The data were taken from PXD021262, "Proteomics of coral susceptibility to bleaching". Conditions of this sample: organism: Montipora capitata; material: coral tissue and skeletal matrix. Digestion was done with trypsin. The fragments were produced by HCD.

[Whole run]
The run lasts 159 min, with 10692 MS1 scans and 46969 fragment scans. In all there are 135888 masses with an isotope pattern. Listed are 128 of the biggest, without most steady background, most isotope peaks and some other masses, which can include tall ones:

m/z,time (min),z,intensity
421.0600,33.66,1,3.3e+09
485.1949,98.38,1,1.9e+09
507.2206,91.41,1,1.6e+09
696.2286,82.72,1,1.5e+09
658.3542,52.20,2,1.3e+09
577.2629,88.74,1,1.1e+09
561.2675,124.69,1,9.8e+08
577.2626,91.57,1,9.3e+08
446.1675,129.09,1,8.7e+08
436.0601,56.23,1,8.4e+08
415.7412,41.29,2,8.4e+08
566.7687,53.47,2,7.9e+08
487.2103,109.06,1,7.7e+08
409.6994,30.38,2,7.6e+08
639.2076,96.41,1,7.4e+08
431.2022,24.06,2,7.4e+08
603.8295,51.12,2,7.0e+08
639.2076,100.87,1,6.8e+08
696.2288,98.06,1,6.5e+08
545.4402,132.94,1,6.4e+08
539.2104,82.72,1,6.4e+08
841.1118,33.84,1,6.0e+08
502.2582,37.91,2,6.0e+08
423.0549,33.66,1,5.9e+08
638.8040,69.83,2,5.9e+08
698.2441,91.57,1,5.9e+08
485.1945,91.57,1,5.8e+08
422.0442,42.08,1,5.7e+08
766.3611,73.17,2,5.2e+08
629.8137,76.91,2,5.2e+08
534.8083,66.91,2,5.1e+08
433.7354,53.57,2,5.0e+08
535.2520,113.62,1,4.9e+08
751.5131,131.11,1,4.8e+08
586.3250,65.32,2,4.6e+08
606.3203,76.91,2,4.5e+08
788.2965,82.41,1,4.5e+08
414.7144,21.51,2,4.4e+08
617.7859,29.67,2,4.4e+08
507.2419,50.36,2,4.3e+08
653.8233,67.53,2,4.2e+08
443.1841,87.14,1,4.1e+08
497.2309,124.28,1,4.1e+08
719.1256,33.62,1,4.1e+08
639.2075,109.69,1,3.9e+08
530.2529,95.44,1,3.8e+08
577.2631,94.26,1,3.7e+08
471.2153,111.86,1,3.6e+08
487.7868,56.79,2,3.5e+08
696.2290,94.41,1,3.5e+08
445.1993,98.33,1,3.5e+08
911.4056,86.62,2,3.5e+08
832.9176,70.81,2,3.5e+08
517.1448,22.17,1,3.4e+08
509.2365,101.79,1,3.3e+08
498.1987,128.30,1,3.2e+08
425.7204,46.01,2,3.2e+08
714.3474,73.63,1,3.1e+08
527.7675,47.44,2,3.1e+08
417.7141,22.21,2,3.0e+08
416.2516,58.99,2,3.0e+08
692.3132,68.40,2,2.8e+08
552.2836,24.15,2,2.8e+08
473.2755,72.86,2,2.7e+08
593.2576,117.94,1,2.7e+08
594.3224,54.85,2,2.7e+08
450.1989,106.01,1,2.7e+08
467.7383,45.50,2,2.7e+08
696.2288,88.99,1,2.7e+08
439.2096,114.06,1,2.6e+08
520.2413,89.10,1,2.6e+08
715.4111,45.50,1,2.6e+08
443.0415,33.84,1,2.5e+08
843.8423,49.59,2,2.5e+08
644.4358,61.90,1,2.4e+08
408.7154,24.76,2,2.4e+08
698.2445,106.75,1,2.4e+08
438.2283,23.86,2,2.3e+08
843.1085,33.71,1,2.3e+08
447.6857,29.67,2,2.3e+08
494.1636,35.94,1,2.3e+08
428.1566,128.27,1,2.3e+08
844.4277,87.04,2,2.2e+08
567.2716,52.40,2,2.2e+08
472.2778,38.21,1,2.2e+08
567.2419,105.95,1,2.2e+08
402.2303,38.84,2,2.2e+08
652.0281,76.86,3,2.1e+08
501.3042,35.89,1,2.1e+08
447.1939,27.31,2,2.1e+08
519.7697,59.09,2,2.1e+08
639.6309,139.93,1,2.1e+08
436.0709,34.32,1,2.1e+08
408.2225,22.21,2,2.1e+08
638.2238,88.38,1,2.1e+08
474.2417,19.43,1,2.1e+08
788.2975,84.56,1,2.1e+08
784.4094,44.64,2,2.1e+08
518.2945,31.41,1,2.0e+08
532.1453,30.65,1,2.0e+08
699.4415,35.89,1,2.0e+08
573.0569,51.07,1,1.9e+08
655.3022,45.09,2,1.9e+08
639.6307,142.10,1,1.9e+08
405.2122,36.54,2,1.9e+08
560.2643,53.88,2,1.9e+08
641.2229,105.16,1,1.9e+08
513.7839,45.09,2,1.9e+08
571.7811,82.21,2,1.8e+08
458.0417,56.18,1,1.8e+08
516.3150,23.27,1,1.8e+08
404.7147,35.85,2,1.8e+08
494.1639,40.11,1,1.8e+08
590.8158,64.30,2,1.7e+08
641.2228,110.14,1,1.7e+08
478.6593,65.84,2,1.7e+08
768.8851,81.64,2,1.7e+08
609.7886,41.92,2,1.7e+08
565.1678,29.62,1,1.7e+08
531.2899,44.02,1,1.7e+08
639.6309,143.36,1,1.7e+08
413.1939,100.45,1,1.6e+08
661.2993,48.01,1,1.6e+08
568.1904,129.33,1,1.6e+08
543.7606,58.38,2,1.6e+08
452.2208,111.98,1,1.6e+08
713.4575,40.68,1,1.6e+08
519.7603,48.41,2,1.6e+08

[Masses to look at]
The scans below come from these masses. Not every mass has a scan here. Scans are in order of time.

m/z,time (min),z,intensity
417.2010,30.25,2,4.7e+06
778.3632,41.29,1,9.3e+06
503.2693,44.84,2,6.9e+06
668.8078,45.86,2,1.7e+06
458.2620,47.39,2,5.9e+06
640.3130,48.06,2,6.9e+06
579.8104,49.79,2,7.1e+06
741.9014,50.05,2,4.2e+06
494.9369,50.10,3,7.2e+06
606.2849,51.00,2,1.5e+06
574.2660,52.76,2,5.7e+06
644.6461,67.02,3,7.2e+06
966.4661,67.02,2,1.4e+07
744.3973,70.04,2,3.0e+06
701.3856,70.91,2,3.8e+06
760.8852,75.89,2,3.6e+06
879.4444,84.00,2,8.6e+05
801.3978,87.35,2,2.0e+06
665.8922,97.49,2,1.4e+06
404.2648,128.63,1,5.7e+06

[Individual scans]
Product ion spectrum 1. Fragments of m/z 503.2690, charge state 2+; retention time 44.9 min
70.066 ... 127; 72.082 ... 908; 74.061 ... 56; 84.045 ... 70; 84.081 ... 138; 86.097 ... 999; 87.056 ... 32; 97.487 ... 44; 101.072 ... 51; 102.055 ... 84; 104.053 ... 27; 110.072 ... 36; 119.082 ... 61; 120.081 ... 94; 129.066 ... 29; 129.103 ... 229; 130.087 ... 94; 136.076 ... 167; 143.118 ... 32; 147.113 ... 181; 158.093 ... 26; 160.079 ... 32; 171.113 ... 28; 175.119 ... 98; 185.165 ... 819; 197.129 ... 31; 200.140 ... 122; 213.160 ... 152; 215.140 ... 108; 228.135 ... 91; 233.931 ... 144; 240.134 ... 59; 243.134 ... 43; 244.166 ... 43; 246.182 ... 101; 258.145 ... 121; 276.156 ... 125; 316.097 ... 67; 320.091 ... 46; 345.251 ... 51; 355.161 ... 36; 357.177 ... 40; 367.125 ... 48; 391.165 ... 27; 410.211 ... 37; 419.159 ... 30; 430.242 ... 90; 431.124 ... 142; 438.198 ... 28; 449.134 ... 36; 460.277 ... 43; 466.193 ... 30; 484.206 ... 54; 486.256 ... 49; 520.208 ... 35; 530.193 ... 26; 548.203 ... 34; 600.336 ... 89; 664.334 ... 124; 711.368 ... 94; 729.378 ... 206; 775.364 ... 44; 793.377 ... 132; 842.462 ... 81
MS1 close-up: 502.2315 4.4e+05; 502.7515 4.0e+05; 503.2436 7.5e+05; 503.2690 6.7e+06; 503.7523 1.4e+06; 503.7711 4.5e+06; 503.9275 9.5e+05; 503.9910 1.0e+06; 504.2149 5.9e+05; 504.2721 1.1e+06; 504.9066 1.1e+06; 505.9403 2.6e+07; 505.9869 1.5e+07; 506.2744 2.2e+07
Identified fragments:
72.082,immonium V
84.045,immonium E-H2O
84.081,immonium K-NH3
86.097,immonium L/I
102.055,immonium E
104.053,immonium M
129.103,y1-H2O
130.087,y1-NH3
147.113,y1
185.165,a2
213.160,b2
215.140,int. LE-CO
243.134,int. LE
246.182,y2
320.091,int. GM(ox)D
345.251,y3
419.159,int. GM(ox)DV
449.134,int. EGM(ox)D
460.277,y4
600.336,y6-CH4SO
664.334,y6
729.378,y7-CH4SO
775.364,y7-H2O
793.377,y7
842.462,y8-CH4SO
Assignment: VLEGM(ox)DVVK [strong] / VIEGM(ox)DVVK [very weak]
The sequence fits with Ile and with Leu.

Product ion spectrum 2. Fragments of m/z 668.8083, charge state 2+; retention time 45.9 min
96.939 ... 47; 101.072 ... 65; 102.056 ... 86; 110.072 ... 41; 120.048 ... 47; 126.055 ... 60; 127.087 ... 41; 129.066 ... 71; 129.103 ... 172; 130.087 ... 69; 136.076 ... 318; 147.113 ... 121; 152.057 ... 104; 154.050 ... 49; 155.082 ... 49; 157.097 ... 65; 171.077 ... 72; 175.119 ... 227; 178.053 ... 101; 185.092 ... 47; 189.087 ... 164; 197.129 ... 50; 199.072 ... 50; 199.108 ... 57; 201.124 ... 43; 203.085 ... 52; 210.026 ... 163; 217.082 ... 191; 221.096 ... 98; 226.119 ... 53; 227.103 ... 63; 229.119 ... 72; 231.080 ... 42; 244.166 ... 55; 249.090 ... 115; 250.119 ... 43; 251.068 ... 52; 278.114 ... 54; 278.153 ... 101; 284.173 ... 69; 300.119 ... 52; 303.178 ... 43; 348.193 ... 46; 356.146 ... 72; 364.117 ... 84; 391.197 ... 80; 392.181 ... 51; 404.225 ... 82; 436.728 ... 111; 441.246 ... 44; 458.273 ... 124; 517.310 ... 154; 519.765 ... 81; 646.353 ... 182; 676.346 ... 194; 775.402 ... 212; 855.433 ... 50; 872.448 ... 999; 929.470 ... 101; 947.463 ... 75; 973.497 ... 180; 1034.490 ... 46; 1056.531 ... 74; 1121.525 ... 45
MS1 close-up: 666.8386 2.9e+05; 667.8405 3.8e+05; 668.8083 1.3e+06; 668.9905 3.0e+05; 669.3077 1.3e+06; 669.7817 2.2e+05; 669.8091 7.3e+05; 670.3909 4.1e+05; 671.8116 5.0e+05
Identified fragments:
101.072,immonium Q
102.056,immonium E
175.119,y1
189.087,a2
199.072,b2-H2O
199.108,int. TP
217.082,b2
221.096,int. M(ox)T-CO
227.103,int. PE
231.080,int. M(ox)T-H2O
249.090,int. M(ox)T
300.119,b3-CH4SO
303.178,y2
356.146,int. PEE
364.117,b3
404.225,y3
436.728,y7 2+
517.310,y4
646.353,y5
775.402,y6
872.448,y7
973.497,y8
1056.531,y9-CH4SO
Assignment: SEM(ox)TPEELTQR [very strong]

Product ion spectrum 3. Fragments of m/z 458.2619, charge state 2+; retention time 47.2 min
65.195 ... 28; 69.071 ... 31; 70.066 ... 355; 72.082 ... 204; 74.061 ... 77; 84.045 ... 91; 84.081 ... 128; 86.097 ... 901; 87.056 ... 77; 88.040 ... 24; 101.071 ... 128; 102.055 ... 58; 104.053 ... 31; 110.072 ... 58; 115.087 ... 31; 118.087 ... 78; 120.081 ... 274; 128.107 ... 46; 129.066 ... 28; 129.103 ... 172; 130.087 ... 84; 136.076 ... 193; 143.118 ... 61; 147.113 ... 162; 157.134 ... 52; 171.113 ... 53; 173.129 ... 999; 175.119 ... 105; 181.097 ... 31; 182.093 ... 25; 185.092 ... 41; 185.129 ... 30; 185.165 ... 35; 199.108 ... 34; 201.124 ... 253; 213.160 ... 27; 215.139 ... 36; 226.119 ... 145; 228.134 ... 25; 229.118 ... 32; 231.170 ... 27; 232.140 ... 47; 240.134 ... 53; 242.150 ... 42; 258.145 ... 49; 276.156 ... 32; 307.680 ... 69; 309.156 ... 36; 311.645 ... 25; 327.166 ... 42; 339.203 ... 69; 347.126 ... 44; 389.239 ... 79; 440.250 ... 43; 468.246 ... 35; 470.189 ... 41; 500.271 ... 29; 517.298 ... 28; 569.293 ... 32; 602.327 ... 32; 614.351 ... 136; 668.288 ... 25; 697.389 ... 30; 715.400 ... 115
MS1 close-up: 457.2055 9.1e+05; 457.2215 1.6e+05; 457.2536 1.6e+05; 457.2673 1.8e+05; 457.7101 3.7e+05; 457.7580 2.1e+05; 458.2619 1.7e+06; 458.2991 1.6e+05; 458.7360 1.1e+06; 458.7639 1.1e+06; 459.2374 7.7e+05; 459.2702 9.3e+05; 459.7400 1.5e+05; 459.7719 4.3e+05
Identified fragments:
70.066,immonium P
74.061,immonium T
84.045,immonium E-H2O
84.081,immonium K-NH3
86.097,immonium L/I
101.071,immonium Q
102.055,immonium E
129.103,y1-H2O
130.087,y1-NH3
147.113,y1
171.113,int. TP-CO
173.129,a2
181.097,int. TP-H2O
199.108,int. TP
201.124,b2
215.139,int. IT
226.119,int. PQ
242.150,int. QL
258.145,y2-H2O
276.156,y2
307.680,y5 2+
309.156,int. TPQ-H2O
327.166,int. TPQ
339.203,int. PQL
389.239,y3
440.250,int. ITPQ
468.246,int. PQLE
500.271,y4-NH3
517.298,y4
614.351,y5
697.389,y6-H2O
715.400,y6
Assignment: SITPQLEK [very strong]

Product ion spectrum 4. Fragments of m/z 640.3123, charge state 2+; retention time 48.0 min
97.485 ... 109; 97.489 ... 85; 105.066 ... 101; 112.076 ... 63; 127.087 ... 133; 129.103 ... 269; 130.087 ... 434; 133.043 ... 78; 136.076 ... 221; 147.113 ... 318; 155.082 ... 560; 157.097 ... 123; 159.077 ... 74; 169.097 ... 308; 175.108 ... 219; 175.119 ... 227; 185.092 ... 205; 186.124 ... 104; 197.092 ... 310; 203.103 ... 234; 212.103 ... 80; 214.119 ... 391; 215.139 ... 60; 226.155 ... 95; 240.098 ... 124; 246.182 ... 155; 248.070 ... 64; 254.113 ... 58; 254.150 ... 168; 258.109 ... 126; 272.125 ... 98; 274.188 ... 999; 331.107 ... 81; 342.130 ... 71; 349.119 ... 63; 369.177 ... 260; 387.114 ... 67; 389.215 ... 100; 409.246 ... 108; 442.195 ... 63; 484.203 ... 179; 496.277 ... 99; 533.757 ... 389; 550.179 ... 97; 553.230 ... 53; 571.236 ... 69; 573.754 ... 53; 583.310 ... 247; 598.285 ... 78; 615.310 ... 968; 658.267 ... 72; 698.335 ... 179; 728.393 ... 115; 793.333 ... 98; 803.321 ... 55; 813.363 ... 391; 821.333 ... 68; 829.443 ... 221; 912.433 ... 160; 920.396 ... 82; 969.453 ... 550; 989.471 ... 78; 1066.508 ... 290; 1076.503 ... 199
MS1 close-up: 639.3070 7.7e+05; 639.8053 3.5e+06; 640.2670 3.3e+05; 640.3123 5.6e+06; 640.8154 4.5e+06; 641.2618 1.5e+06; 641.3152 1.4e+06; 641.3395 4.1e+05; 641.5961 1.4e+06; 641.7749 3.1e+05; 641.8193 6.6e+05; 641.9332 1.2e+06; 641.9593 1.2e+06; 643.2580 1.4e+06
Identified fragments:
129.103,y1-H2O
130.087,y1-NH3
136.076,immonium Y
147.113,y1
186.124,a2
197.092,b2-NH3
214.119,b2
246.182,y2
254.150,int. PGV
272.125,int. GVD
369.177,int. PGVD
409.246,y3
484.203,int. PGVDD
496.277,y4
533.757,y10 2+
571.236,int. PGVDDS
583.310,y5
698.335,y6
813.363,y7
912.433,y8
969.453,y9
1066.508,y10
Assignment: VNPGVDDSSYVK [very strong]

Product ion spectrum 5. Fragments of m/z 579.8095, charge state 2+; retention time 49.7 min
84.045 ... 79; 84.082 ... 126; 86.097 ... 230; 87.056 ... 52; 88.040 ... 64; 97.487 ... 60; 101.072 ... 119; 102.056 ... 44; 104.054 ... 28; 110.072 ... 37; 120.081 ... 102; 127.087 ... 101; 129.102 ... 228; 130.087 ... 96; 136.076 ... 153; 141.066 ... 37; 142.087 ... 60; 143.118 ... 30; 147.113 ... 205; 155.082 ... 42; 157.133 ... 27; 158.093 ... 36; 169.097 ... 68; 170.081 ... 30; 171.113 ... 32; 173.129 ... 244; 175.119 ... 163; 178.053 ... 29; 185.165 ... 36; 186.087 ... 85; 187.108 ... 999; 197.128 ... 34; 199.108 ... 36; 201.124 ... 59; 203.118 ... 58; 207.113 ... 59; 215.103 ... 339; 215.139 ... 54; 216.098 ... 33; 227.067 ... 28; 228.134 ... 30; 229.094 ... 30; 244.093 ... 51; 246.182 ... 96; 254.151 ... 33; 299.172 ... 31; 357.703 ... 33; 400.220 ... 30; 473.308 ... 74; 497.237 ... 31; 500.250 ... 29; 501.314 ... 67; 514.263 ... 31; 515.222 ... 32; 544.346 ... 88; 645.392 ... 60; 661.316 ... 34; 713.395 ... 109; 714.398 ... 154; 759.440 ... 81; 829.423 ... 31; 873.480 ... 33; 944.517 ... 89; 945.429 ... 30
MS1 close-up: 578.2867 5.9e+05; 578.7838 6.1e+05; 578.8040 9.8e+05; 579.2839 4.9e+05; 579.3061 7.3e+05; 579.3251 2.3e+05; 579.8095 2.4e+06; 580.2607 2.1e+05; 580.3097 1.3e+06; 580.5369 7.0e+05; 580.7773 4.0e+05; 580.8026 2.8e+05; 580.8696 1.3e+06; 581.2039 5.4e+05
Identified fragments:
84.082,immonium K-NH3
86.097,immonium L/I
87.056,immonium N
88.040,a1
129.102,y1-H2O
130.087,y1-NH3
143.118,int. VA-CO
147.113,y1
158.093,int. AN-CO
171.113,int. VA
186.087,int. AN
187.108,a2
215.103,b2
216.098,int. NT
228.134,int. NL
229.094,int. NN
246.182,y2
299.172,int. ANL
400.220,int. TANL
473.308,y4
544.346,y5
645.392,y6
759.440,y7
873.480,y8
944.517,y9
Assignment: DVANNTANLVK [very strong]

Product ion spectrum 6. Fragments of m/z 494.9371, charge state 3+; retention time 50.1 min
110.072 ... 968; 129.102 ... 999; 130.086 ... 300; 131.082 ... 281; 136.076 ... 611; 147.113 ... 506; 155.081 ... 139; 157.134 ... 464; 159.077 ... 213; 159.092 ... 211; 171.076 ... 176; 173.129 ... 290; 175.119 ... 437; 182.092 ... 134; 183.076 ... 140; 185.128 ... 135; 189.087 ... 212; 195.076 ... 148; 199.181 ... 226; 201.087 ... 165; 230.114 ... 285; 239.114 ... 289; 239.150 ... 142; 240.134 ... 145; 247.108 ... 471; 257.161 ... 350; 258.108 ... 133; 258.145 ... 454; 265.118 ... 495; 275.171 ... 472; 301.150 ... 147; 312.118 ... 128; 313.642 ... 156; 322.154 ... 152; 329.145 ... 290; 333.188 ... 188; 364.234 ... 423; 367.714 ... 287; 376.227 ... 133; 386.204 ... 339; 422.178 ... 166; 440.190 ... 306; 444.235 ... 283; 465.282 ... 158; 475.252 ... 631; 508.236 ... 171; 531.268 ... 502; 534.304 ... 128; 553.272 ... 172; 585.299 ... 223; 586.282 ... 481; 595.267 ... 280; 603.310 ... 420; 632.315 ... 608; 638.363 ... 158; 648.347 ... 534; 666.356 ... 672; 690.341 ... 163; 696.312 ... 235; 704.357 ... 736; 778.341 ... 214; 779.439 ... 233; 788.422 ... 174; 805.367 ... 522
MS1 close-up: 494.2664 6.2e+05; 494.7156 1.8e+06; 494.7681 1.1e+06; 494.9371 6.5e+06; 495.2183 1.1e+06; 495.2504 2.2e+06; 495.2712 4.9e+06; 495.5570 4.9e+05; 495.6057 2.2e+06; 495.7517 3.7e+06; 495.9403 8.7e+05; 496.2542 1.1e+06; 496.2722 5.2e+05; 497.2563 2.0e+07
Identified fragments:
110.072,immonium H
129.102,y1-H2O
130.086,y1-NH3
147.113,y1
199.181,a2
257.161,y2-H2O
258.145,y2-NH3
275.171,y2
301.150,int. TQA
329.145,int. QAE
364.234,b3
386.204,y3-H2O
440.190,int. HTSN
465.282,b4
475.252,y4
534.304,b5-H2O
585.299,y5-H2O
586.282,y5-NH3
603.310,y5
638.363,a6
648.347,b6-H2O
666.356,b6
704.357,y6
779.439,b7
Assignment: LLHTSNITQAEQK [very strong]

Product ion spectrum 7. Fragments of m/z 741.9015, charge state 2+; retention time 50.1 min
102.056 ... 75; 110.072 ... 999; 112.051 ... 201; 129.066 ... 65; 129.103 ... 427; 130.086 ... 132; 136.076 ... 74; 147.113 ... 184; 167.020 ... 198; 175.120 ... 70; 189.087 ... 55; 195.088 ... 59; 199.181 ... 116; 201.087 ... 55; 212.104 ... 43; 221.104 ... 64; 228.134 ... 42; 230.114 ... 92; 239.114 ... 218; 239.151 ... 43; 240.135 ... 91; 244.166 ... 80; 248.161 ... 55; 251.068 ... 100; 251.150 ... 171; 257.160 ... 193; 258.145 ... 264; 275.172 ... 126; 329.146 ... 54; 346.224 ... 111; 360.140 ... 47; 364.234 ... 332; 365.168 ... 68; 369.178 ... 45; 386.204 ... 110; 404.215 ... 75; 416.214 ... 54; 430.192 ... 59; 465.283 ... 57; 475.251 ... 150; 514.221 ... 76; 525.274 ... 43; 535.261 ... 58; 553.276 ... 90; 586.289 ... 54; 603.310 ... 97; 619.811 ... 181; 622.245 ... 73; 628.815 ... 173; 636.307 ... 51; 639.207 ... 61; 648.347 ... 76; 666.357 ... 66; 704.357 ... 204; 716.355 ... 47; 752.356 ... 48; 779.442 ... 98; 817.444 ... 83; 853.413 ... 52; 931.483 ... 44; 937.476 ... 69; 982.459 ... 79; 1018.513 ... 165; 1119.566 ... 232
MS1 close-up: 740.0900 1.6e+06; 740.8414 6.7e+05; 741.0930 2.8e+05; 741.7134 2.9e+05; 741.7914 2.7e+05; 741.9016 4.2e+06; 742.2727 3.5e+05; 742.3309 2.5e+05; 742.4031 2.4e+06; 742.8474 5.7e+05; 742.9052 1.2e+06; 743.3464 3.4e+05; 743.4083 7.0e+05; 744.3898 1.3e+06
Same neutral mass as scan 6, at another charge and at about the same time. Shared peaks include that scan's b4, b6, b7, y1, y2, y4, y5 and y6.
Identified fragments:
102.056,immonium E
110.072,immonium H
129.103,y1-H2O
130.086,y1-NH3
147.113,y1
189.087,int. TS
199.181,a2
201.087,int. AE
212.104,int. TQ-H2O
221.104,int. HT-H2O
228.134,int. NI
230.114,int. TQ
239.114,int. HT
251.150,int. LH
257.160,y2-H2O
258.145,y2-NH3
275.172,y2
329.146,int. QAE
346.224,b3-H2O
364.234,b3
386.204,y3-H2O
404.215,y3
416.214,int. TSNI
430.192,int. TQAE
465.283,b4
475.251,y4
586.289,y5-NH3
603.310,y5
619.811,y11-H2O 2+
628.815,y11 2+
648.347,b6-H2O
666.357,b6
704.357,y6
779.442,b7
817.444,y7
931.483,y8
1018.513,y9
1119.566,y10
Assignment: LLHTSNITQAEQK [very strong]

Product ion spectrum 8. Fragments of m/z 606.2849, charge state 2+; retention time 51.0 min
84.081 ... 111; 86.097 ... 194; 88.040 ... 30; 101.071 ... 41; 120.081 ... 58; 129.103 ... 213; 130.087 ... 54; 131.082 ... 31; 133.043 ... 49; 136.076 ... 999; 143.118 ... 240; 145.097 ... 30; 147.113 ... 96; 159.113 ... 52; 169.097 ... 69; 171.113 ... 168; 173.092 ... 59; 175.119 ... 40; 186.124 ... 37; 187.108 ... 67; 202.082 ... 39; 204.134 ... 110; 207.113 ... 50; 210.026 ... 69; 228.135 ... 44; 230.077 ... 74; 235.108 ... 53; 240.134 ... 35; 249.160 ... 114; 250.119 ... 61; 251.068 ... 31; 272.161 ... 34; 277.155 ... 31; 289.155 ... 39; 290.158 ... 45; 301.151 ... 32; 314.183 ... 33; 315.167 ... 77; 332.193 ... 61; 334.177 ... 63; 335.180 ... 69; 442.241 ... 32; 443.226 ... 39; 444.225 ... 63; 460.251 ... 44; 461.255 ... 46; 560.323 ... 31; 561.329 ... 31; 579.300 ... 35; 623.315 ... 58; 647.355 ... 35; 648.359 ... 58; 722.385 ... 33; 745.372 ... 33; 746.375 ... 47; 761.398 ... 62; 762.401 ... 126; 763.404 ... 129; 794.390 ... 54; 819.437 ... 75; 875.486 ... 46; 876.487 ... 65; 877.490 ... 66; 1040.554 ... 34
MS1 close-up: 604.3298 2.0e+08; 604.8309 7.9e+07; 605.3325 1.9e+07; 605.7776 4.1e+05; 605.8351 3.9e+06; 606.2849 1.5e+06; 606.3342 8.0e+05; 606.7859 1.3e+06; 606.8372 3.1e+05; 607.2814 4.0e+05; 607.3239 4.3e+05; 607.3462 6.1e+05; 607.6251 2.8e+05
Identified fragments:
84.081,immonium K-NH3
86.097,immonium L/I
101.071,immonium Q
129.103,y1-H2O
130.087,y1-NH3
133.043,immonium C(cam)
147.113,y1
159.113,a2
169.097,b2-H2O
187.108,b2
240.134,b3-H2O
579.300,y5
794.390,y7
Assignment: VSAC(cam)SQGMMIK [strong]

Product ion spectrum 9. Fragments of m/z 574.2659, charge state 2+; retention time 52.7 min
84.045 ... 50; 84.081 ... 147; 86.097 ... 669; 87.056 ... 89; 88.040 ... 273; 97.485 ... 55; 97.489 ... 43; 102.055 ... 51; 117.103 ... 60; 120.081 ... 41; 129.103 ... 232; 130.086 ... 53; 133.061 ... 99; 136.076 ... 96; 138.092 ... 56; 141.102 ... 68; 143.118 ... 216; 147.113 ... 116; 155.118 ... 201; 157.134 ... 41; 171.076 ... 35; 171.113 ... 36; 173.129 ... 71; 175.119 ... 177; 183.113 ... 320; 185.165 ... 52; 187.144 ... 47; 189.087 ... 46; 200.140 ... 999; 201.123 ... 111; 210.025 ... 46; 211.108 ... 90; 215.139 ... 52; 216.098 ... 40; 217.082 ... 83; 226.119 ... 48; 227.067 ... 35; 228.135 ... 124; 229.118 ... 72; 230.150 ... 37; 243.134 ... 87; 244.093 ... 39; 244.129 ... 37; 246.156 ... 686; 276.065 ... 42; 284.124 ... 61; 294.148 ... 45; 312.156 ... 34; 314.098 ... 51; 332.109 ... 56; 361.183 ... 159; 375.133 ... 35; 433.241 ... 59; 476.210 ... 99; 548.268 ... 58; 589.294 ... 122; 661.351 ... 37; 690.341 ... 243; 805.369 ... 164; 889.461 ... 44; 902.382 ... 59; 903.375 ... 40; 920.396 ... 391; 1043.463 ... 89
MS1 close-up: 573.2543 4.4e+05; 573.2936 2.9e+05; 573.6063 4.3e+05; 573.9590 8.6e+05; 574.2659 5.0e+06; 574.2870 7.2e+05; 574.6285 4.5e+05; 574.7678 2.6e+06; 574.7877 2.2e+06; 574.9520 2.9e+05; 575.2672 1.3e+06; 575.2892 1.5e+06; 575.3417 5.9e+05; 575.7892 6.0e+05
Identified fragments:
86.097,immonium L/I
87.056,a1
88.040,immonium D
175.119,y1
187.144,int. TI-CO
189.087,int. DT-CO
200.140,a2
201.123,int. LD-CO
211.108,b2-NH3
215.139,int. TI
217.082,int. DT
228.135,b2
229.118,int. LD
314.098,int. DDT-H2O
332.109,int. DDT
361.183,y3
476.210,y4
589.294,y5
690.341,y6
805.369,y7
902.382,y8-H2O
903.375,y8-NH3
920.396,y8
Assignment: NLDDTIDD(me)GR [strong]

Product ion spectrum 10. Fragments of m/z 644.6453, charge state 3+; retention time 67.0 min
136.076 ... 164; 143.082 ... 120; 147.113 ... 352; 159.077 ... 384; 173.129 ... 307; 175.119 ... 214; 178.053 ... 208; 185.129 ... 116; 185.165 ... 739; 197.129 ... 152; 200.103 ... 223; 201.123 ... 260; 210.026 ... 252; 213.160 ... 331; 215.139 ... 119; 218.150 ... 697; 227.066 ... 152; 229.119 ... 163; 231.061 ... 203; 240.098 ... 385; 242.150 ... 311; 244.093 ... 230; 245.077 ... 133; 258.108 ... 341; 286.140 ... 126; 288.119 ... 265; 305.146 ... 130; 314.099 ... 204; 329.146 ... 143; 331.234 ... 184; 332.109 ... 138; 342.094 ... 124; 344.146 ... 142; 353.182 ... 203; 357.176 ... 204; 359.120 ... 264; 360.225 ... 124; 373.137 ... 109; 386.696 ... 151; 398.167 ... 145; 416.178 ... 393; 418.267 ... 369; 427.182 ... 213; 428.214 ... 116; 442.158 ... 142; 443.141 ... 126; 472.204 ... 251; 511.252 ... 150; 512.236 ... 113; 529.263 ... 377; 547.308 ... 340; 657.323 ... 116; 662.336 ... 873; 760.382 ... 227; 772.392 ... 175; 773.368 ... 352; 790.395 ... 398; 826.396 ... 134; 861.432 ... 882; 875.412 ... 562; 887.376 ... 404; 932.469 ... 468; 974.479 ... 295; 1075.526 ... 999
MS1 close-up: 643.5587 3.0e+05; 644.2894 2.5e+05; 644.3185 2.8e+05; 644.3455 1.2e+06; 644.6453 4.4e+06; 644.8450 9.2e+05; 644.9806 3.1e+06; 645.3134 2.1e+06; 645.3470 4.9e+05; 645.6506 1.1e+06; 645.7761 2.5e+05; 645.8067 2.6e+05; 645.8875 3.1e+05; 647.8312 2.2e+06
Identified fragments:
143.082,int. AA
147.113,y1
159.077,b2
185.129,int. LA
200.103,int. AQ
201.123,y2-NH3
218.150,y2
227.066,int. DE-H2O
229.119,int. DL
231.061,int. DD
240.098,int. EQ-H2O
242.150,int. QL
244.093,int. QD
245.077,int. DE
258.108,int. EQ
288.119,b3
314.099,int. DES-H2O
329.146,int. AEQ
331.234,y3
332.109,int. DES
344.146,int. DDL
357.176,int. LQD
359.120,int. QDD
373.137,int. QDE
386.696,y7-H2O 2+
398.167,b4-H2O
416.178,b4
418.267,y4
472.204,int. LQDD
511.252,b5-H2O
512.236,b5-NH3
529.263,b5
547.308,y5
657.323,b6
662.336,y6
772.392,y7-H2O
773.368,y7-NH3
790.395,y7
861.432,y8
887.376,b8
932.469,y9
Assignment: SAEQLQDDLAAQDESIAK [very strong]

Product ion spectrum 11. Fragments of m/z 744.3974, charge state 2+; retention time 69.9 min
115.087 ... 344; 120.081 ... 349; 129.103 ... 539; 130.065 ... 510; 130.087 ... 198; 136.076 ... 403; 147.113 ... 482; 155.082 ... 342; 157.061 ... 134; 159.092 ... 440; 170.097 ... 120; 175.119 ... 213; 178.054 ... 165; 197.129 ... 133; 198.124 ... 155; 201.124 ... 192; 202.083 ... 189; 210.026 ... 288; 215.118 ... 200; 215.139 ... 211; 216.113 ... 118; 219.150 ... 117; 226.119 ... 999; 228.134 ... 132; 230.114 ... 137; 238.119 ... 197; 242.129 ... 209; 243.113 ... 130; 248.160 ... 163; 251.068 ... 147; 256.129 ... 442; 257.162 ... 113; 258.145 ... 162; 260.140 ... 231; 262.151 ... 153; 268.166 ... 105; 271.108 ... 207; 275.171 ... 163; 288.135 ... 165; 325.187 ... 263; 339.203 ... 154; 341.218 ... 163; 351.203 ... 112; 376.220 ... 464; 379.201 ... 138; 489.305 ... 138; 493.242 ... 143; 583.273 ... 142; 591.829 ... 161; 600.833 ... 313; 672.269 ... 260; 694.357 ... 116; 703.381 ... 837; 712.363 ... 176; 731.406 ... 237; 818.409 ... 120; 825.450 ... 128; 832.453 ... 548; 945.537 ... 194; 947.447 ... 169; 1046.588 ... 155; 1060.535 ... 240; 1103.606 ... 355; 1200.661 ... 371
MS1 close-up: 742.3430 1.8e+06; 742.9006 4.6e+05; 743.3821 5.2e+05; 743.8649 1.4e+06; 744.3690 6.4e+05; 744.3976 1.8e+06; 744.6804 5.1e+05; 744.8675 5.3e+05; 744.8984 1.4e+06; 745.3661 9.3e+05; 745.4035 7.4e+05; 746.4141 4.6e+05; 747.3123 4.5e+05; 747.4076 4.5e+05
Identified fragments:
129.103,y1-H2O
130.087,y1-NH3
147.113,y1
159.092,immonium W
238.119,int. TPG-H2O
256.129,int. TPG
257.162,y2-H2O
258.145,y2-NH3
260.140,a2
275.171,y2
288.135,b2
376.220,y3
489.305,y4
591.829,y11-H2O 2+
600.833,y11 2+
731.406,y6
832.453,y7
945.537,y8
1046.588,y9
1103.606,y10
1200.661,y11
Assignment: WTPGTLTNQITQK [very strong]

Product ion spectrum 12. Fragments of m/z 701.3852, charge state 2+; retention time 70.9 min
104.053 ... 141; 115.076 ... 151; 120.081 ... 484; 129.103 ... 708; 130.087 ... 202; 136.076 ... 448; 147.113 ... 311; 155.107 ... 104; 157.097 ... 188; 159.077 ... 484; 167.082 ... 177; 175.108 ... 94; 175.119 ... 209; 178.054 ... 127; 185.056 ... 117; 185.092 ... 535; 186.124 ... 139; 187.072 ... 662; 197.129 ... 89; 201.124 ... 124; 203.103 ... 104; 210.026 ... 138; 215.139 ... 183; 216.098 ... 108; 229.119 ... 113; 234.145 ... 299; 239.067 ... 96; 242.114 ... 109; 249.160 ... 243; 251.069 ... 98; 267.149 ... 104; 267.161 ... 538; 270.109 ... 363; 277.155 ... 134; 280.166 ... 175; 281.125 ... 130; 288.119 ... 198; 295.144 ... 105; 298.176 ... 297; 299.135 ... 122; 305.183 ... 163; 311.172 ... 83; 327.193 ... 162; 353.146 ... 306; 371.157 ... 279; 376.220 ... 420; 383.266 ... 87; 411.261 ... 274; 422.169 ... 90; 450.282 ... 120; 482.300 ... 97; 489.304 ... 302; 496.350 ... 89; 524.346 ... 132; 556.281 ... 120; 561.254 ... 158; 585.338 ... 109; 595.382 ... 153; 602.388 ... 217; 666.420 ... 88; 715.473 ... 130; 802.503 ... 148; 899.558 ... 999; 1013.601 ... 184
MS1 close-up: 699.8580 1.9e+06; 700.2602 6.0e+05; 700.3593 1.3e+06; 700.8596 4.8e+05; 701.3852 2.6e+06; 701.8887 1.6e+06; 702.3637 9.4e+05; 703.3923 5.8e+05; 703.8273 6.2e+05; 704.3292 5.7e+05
Identified fragments:
129.103,y1-H2O
130.087,y1-NH3
147.113,y1
159.077,a2
187.072,b2
234.145,y2
270.109,b3-H2O
280.166,int. PSL-H2O
281.125,int. NPS-H2O
288.119,b3
298.176,int. PSL
299.135,int. NPS
305.183,y3
371.157,b4-H2O
376.220,y4
411.261,int. PSLL
450.282,y9 2+
489.304,y5
524.346,int. PSLLL
595.382,int. PSLLLA
602.388,y6
715.473,y7
802.503,y8
899.558,y9
1013.601,y10
Assignment: DATTNPSLLLAASK [very strong]

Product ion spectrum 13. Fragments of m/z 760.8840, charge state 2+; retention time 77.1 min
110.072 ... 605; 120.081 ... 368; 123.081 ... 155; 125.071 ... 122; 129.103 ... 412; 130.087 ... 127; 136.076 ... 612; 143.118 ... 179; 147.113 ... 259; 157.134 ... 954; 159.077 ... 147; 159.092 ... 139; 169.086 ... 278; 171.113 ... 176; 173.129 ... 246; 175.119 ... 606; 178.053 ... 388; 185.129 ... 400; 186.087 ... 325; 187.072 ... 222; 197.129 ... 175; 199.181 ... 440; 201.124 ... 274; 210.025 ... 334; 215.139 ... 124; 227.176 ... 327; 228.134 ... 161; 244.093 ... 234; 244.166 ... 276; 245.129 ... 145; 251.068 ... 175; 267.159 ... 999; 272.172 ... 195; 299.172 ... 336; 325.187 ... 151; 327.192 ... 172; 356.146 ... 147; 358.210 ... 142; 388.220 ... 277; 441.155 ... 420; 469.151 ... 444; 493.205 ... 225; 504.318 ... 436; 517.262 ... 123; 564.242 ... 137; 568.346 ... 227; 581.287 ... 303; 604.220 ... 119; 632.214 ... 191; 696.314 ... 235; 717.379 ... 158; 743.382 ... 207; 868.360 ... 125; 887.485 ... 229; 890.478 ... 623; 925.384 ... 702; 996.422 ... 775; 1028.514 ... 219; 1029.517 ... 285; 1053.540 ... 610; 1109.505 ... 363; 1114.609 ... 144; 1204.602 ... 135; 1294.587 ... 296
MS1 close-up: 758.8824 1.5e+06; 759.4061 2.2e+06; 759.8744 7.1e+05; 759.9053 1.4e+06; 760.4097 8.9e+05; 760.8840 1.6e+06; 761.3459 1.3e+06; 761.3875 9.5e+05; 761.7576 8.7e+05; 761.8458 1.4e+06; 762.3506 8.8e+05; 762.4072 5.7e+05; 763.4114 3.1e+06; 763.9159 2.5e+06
Identified fragments:
120.081,immonium F
175.119,y1
186.087,int. AGG
199.181,a2
227.176,b2
299.172,int. LGQ
581.287,y4
696.314,y5
868.360,y7
925.384,y8
996.422,y9
1109.505,y10
1294.587,y12
Assignment: ILGQLAGGDDC(cam)VFR [very strong]

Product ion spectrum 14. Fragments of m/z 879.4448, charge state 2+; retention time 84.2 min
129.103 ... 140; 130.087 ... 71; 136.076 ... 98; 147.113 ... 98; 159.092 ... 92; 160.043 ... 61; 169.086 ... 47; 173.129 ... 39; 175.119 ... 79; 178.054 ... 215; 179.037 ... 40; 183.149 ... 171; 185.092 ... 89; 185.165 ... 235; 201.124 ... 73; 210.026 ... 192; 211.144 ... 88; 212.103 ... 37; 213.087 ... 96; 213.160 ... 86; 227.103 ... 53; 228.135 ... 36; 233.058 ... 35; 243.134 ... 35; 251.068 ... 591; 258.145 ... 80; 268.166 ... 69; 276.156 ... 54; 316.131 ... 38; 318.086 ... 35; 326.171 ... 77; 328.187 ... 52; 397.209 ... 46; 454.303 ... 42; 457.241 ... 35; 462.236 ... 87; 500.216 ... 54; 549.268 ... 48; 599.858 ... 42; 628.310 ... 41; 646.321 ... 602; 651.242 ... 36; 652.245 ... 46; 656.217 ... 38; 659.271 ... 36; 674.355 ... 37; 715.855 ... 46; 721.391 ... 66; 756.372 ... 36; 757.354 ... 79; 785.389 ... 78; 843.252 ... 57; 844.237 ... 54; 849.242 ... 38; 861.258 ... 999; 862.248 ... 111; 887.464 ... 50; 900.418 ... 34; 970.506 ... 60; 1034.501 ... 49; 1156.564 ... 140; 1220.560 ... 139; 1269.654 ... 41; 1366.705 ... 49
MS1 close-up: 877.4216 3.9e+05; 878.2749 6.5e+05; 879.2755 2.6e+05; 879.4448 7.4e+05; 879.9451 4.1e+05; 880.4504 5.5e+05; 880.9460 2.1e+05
Identified fragments:
129.103,y1-H2O
130.087,y1-NH3
147.113,y1
159.092,immonium W
185.165,a2
213.160,b2
258.145,y2-H2O
268.166,int. PLG
276.156,y2
326.171,int. DPL
328.187,b3
397.209,int. PLGE
462.236,y3
500.216,int. PSWE
549.268,y4
628.310,y5-H2O
646.321,y5
715.855,y12 2+
756.372,y6-H2O
757.354,y6-NH3
887.464,y7
970.506,y8-CH4SO
1034.501,y8
1156.564,y10-CH4SO
1220.560,y10
1269.654,y11-CH4SO
1366.705,y12-CH4SO
Assignment: LVDPLGEM(ox)LQPSWEK [very strong]

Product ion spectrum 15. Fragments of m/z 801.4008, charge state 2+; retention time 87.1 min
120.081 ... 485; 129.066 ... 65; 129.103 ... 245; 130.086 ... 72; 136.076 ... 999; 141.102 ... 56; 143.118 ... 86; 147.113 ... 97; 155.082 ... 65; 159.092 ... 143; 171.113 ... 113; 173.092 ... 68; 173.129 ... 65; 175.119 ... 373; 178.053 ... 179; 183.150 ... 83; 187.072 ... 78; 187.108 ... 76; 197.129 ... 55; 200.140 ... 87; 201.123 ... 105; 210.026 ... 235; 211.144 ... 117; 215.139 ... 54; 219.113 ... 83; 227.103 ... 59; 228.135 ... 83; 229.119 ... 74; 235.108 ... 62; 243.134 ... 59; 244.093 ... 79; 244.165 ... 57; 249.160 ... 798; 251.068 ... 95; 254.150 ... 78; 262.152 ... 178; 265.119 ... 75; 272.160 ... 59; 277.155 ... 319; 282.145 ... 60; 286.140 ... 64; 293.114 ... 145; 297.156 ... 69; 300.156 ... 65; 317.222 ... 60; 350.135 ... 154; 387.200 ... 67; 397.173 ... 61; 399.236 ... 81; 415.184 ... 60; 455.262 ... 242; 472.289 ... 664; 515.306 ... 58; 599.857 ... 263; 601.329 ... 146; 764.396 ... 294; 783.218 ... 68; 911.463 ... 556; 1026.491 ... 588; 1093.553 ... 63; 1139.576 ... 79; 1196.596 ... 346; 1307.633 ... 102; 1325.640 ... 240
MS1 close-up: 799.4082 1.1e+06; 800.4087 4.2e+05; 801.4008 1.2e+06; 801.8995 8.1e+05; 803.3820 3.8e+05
Identified fragments:
120.081,immonium F
136.076,immonium Y
143.118,int. GI-CO
171.113,int. GI
173.129,int. IS-CO
175.119,y1
183.150,int. PI-CO
187.072,int. EG
201.123,int. IS
211.144,int. PI
227.103,int. EP
229.119,int. ID
249.160,a2
262.152,y2
265.119,int. YE-CO
277.155,b2
282.145,int. EGI-H2O
286.140,int. GID
293.114,int. YE
300.156,int. EGI
350.135,int. YEG
415.184,int. EGID
455.262,y4-NH3
472.289,y4
601.329,y5
764.396,y6
911.463,y7
1026.491,y8
1139.576,y9
1196.596,y10
1307.633,y11-H2O
1325.640,y11
Assignment: LYEGIDFYEPISR [very strong]

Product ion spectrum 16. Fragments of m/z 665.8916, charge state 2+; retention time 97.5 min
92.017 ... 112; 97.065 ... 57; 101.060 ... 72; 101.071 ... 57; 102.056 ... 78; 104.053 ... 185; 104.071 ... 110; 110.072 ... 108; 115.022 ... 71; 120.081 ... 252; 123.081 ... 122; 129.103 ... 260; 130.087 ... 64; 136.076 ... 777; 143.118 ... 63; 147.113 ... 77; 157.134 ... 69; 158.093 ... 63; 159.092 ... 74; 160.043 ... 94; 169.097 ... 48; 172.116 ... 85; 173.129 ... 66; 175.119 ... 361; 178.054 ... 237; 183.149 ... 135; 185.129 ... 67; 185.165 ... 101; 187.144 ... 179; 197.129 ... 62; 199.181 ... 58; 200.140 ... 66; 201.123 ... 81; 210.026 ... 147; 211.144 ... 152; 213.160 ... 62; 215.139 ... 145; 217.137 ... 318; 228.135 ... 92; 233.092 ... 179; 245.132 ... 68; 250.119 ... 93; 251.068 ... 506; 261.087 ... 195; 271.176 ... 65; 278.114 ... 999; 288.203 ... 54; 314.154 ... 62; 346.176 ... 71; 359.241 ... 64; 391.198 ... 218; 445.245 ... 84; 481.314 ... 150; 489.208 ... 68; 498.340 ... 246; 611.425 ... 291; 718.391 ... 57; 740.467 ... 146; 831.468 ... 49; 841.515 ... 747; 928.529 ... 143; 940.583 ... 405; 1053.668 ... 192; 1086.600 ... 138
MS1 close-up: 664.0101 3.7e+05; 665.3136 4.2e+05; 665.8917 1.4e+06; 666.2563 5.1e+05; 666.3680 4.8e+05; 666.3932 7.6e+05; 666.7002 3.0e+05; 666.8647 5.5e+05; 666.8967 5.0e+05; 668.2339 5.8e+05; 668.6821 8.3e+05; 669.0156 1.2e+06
Identified fragments: no assignments
Assignment: no confident match

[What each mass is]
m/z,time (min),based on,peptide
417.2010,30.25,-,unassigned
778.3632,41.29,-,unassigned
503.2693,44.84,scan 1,VLEGM(ox)DVVK
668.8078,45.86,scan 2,SEM(ox)TPEELTQR
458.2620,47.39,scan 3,SITPQLEK
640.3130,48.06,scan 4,VNPGVDDSSYVK
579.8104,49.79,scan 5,DVANNTANLVK
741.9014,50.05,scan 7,LLHTSNITQAEQK
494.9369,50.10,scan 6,LLHTSNITQAEQK
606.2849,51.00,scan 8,VSAC(cam)SQGMMIK
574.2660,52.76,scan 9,NLDDTIDD(me)GR
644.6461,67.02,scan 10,SAEQLQDDLAAQDESIAK
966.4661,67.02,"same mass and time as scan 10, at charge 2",SAEQLQDDLAAQDESIAK
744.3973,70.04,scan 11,WTPGTLTNQITQK
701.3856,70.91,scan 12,DATTNPSLLLAASK
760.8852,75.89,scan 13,ILGQLAGGDDC(cam)VFR
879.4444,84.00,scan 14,LVDPLGEM(ox)LQPSWEK
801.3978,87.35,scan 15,LYEGIDFYEPISR
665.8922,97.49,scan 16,unassigned
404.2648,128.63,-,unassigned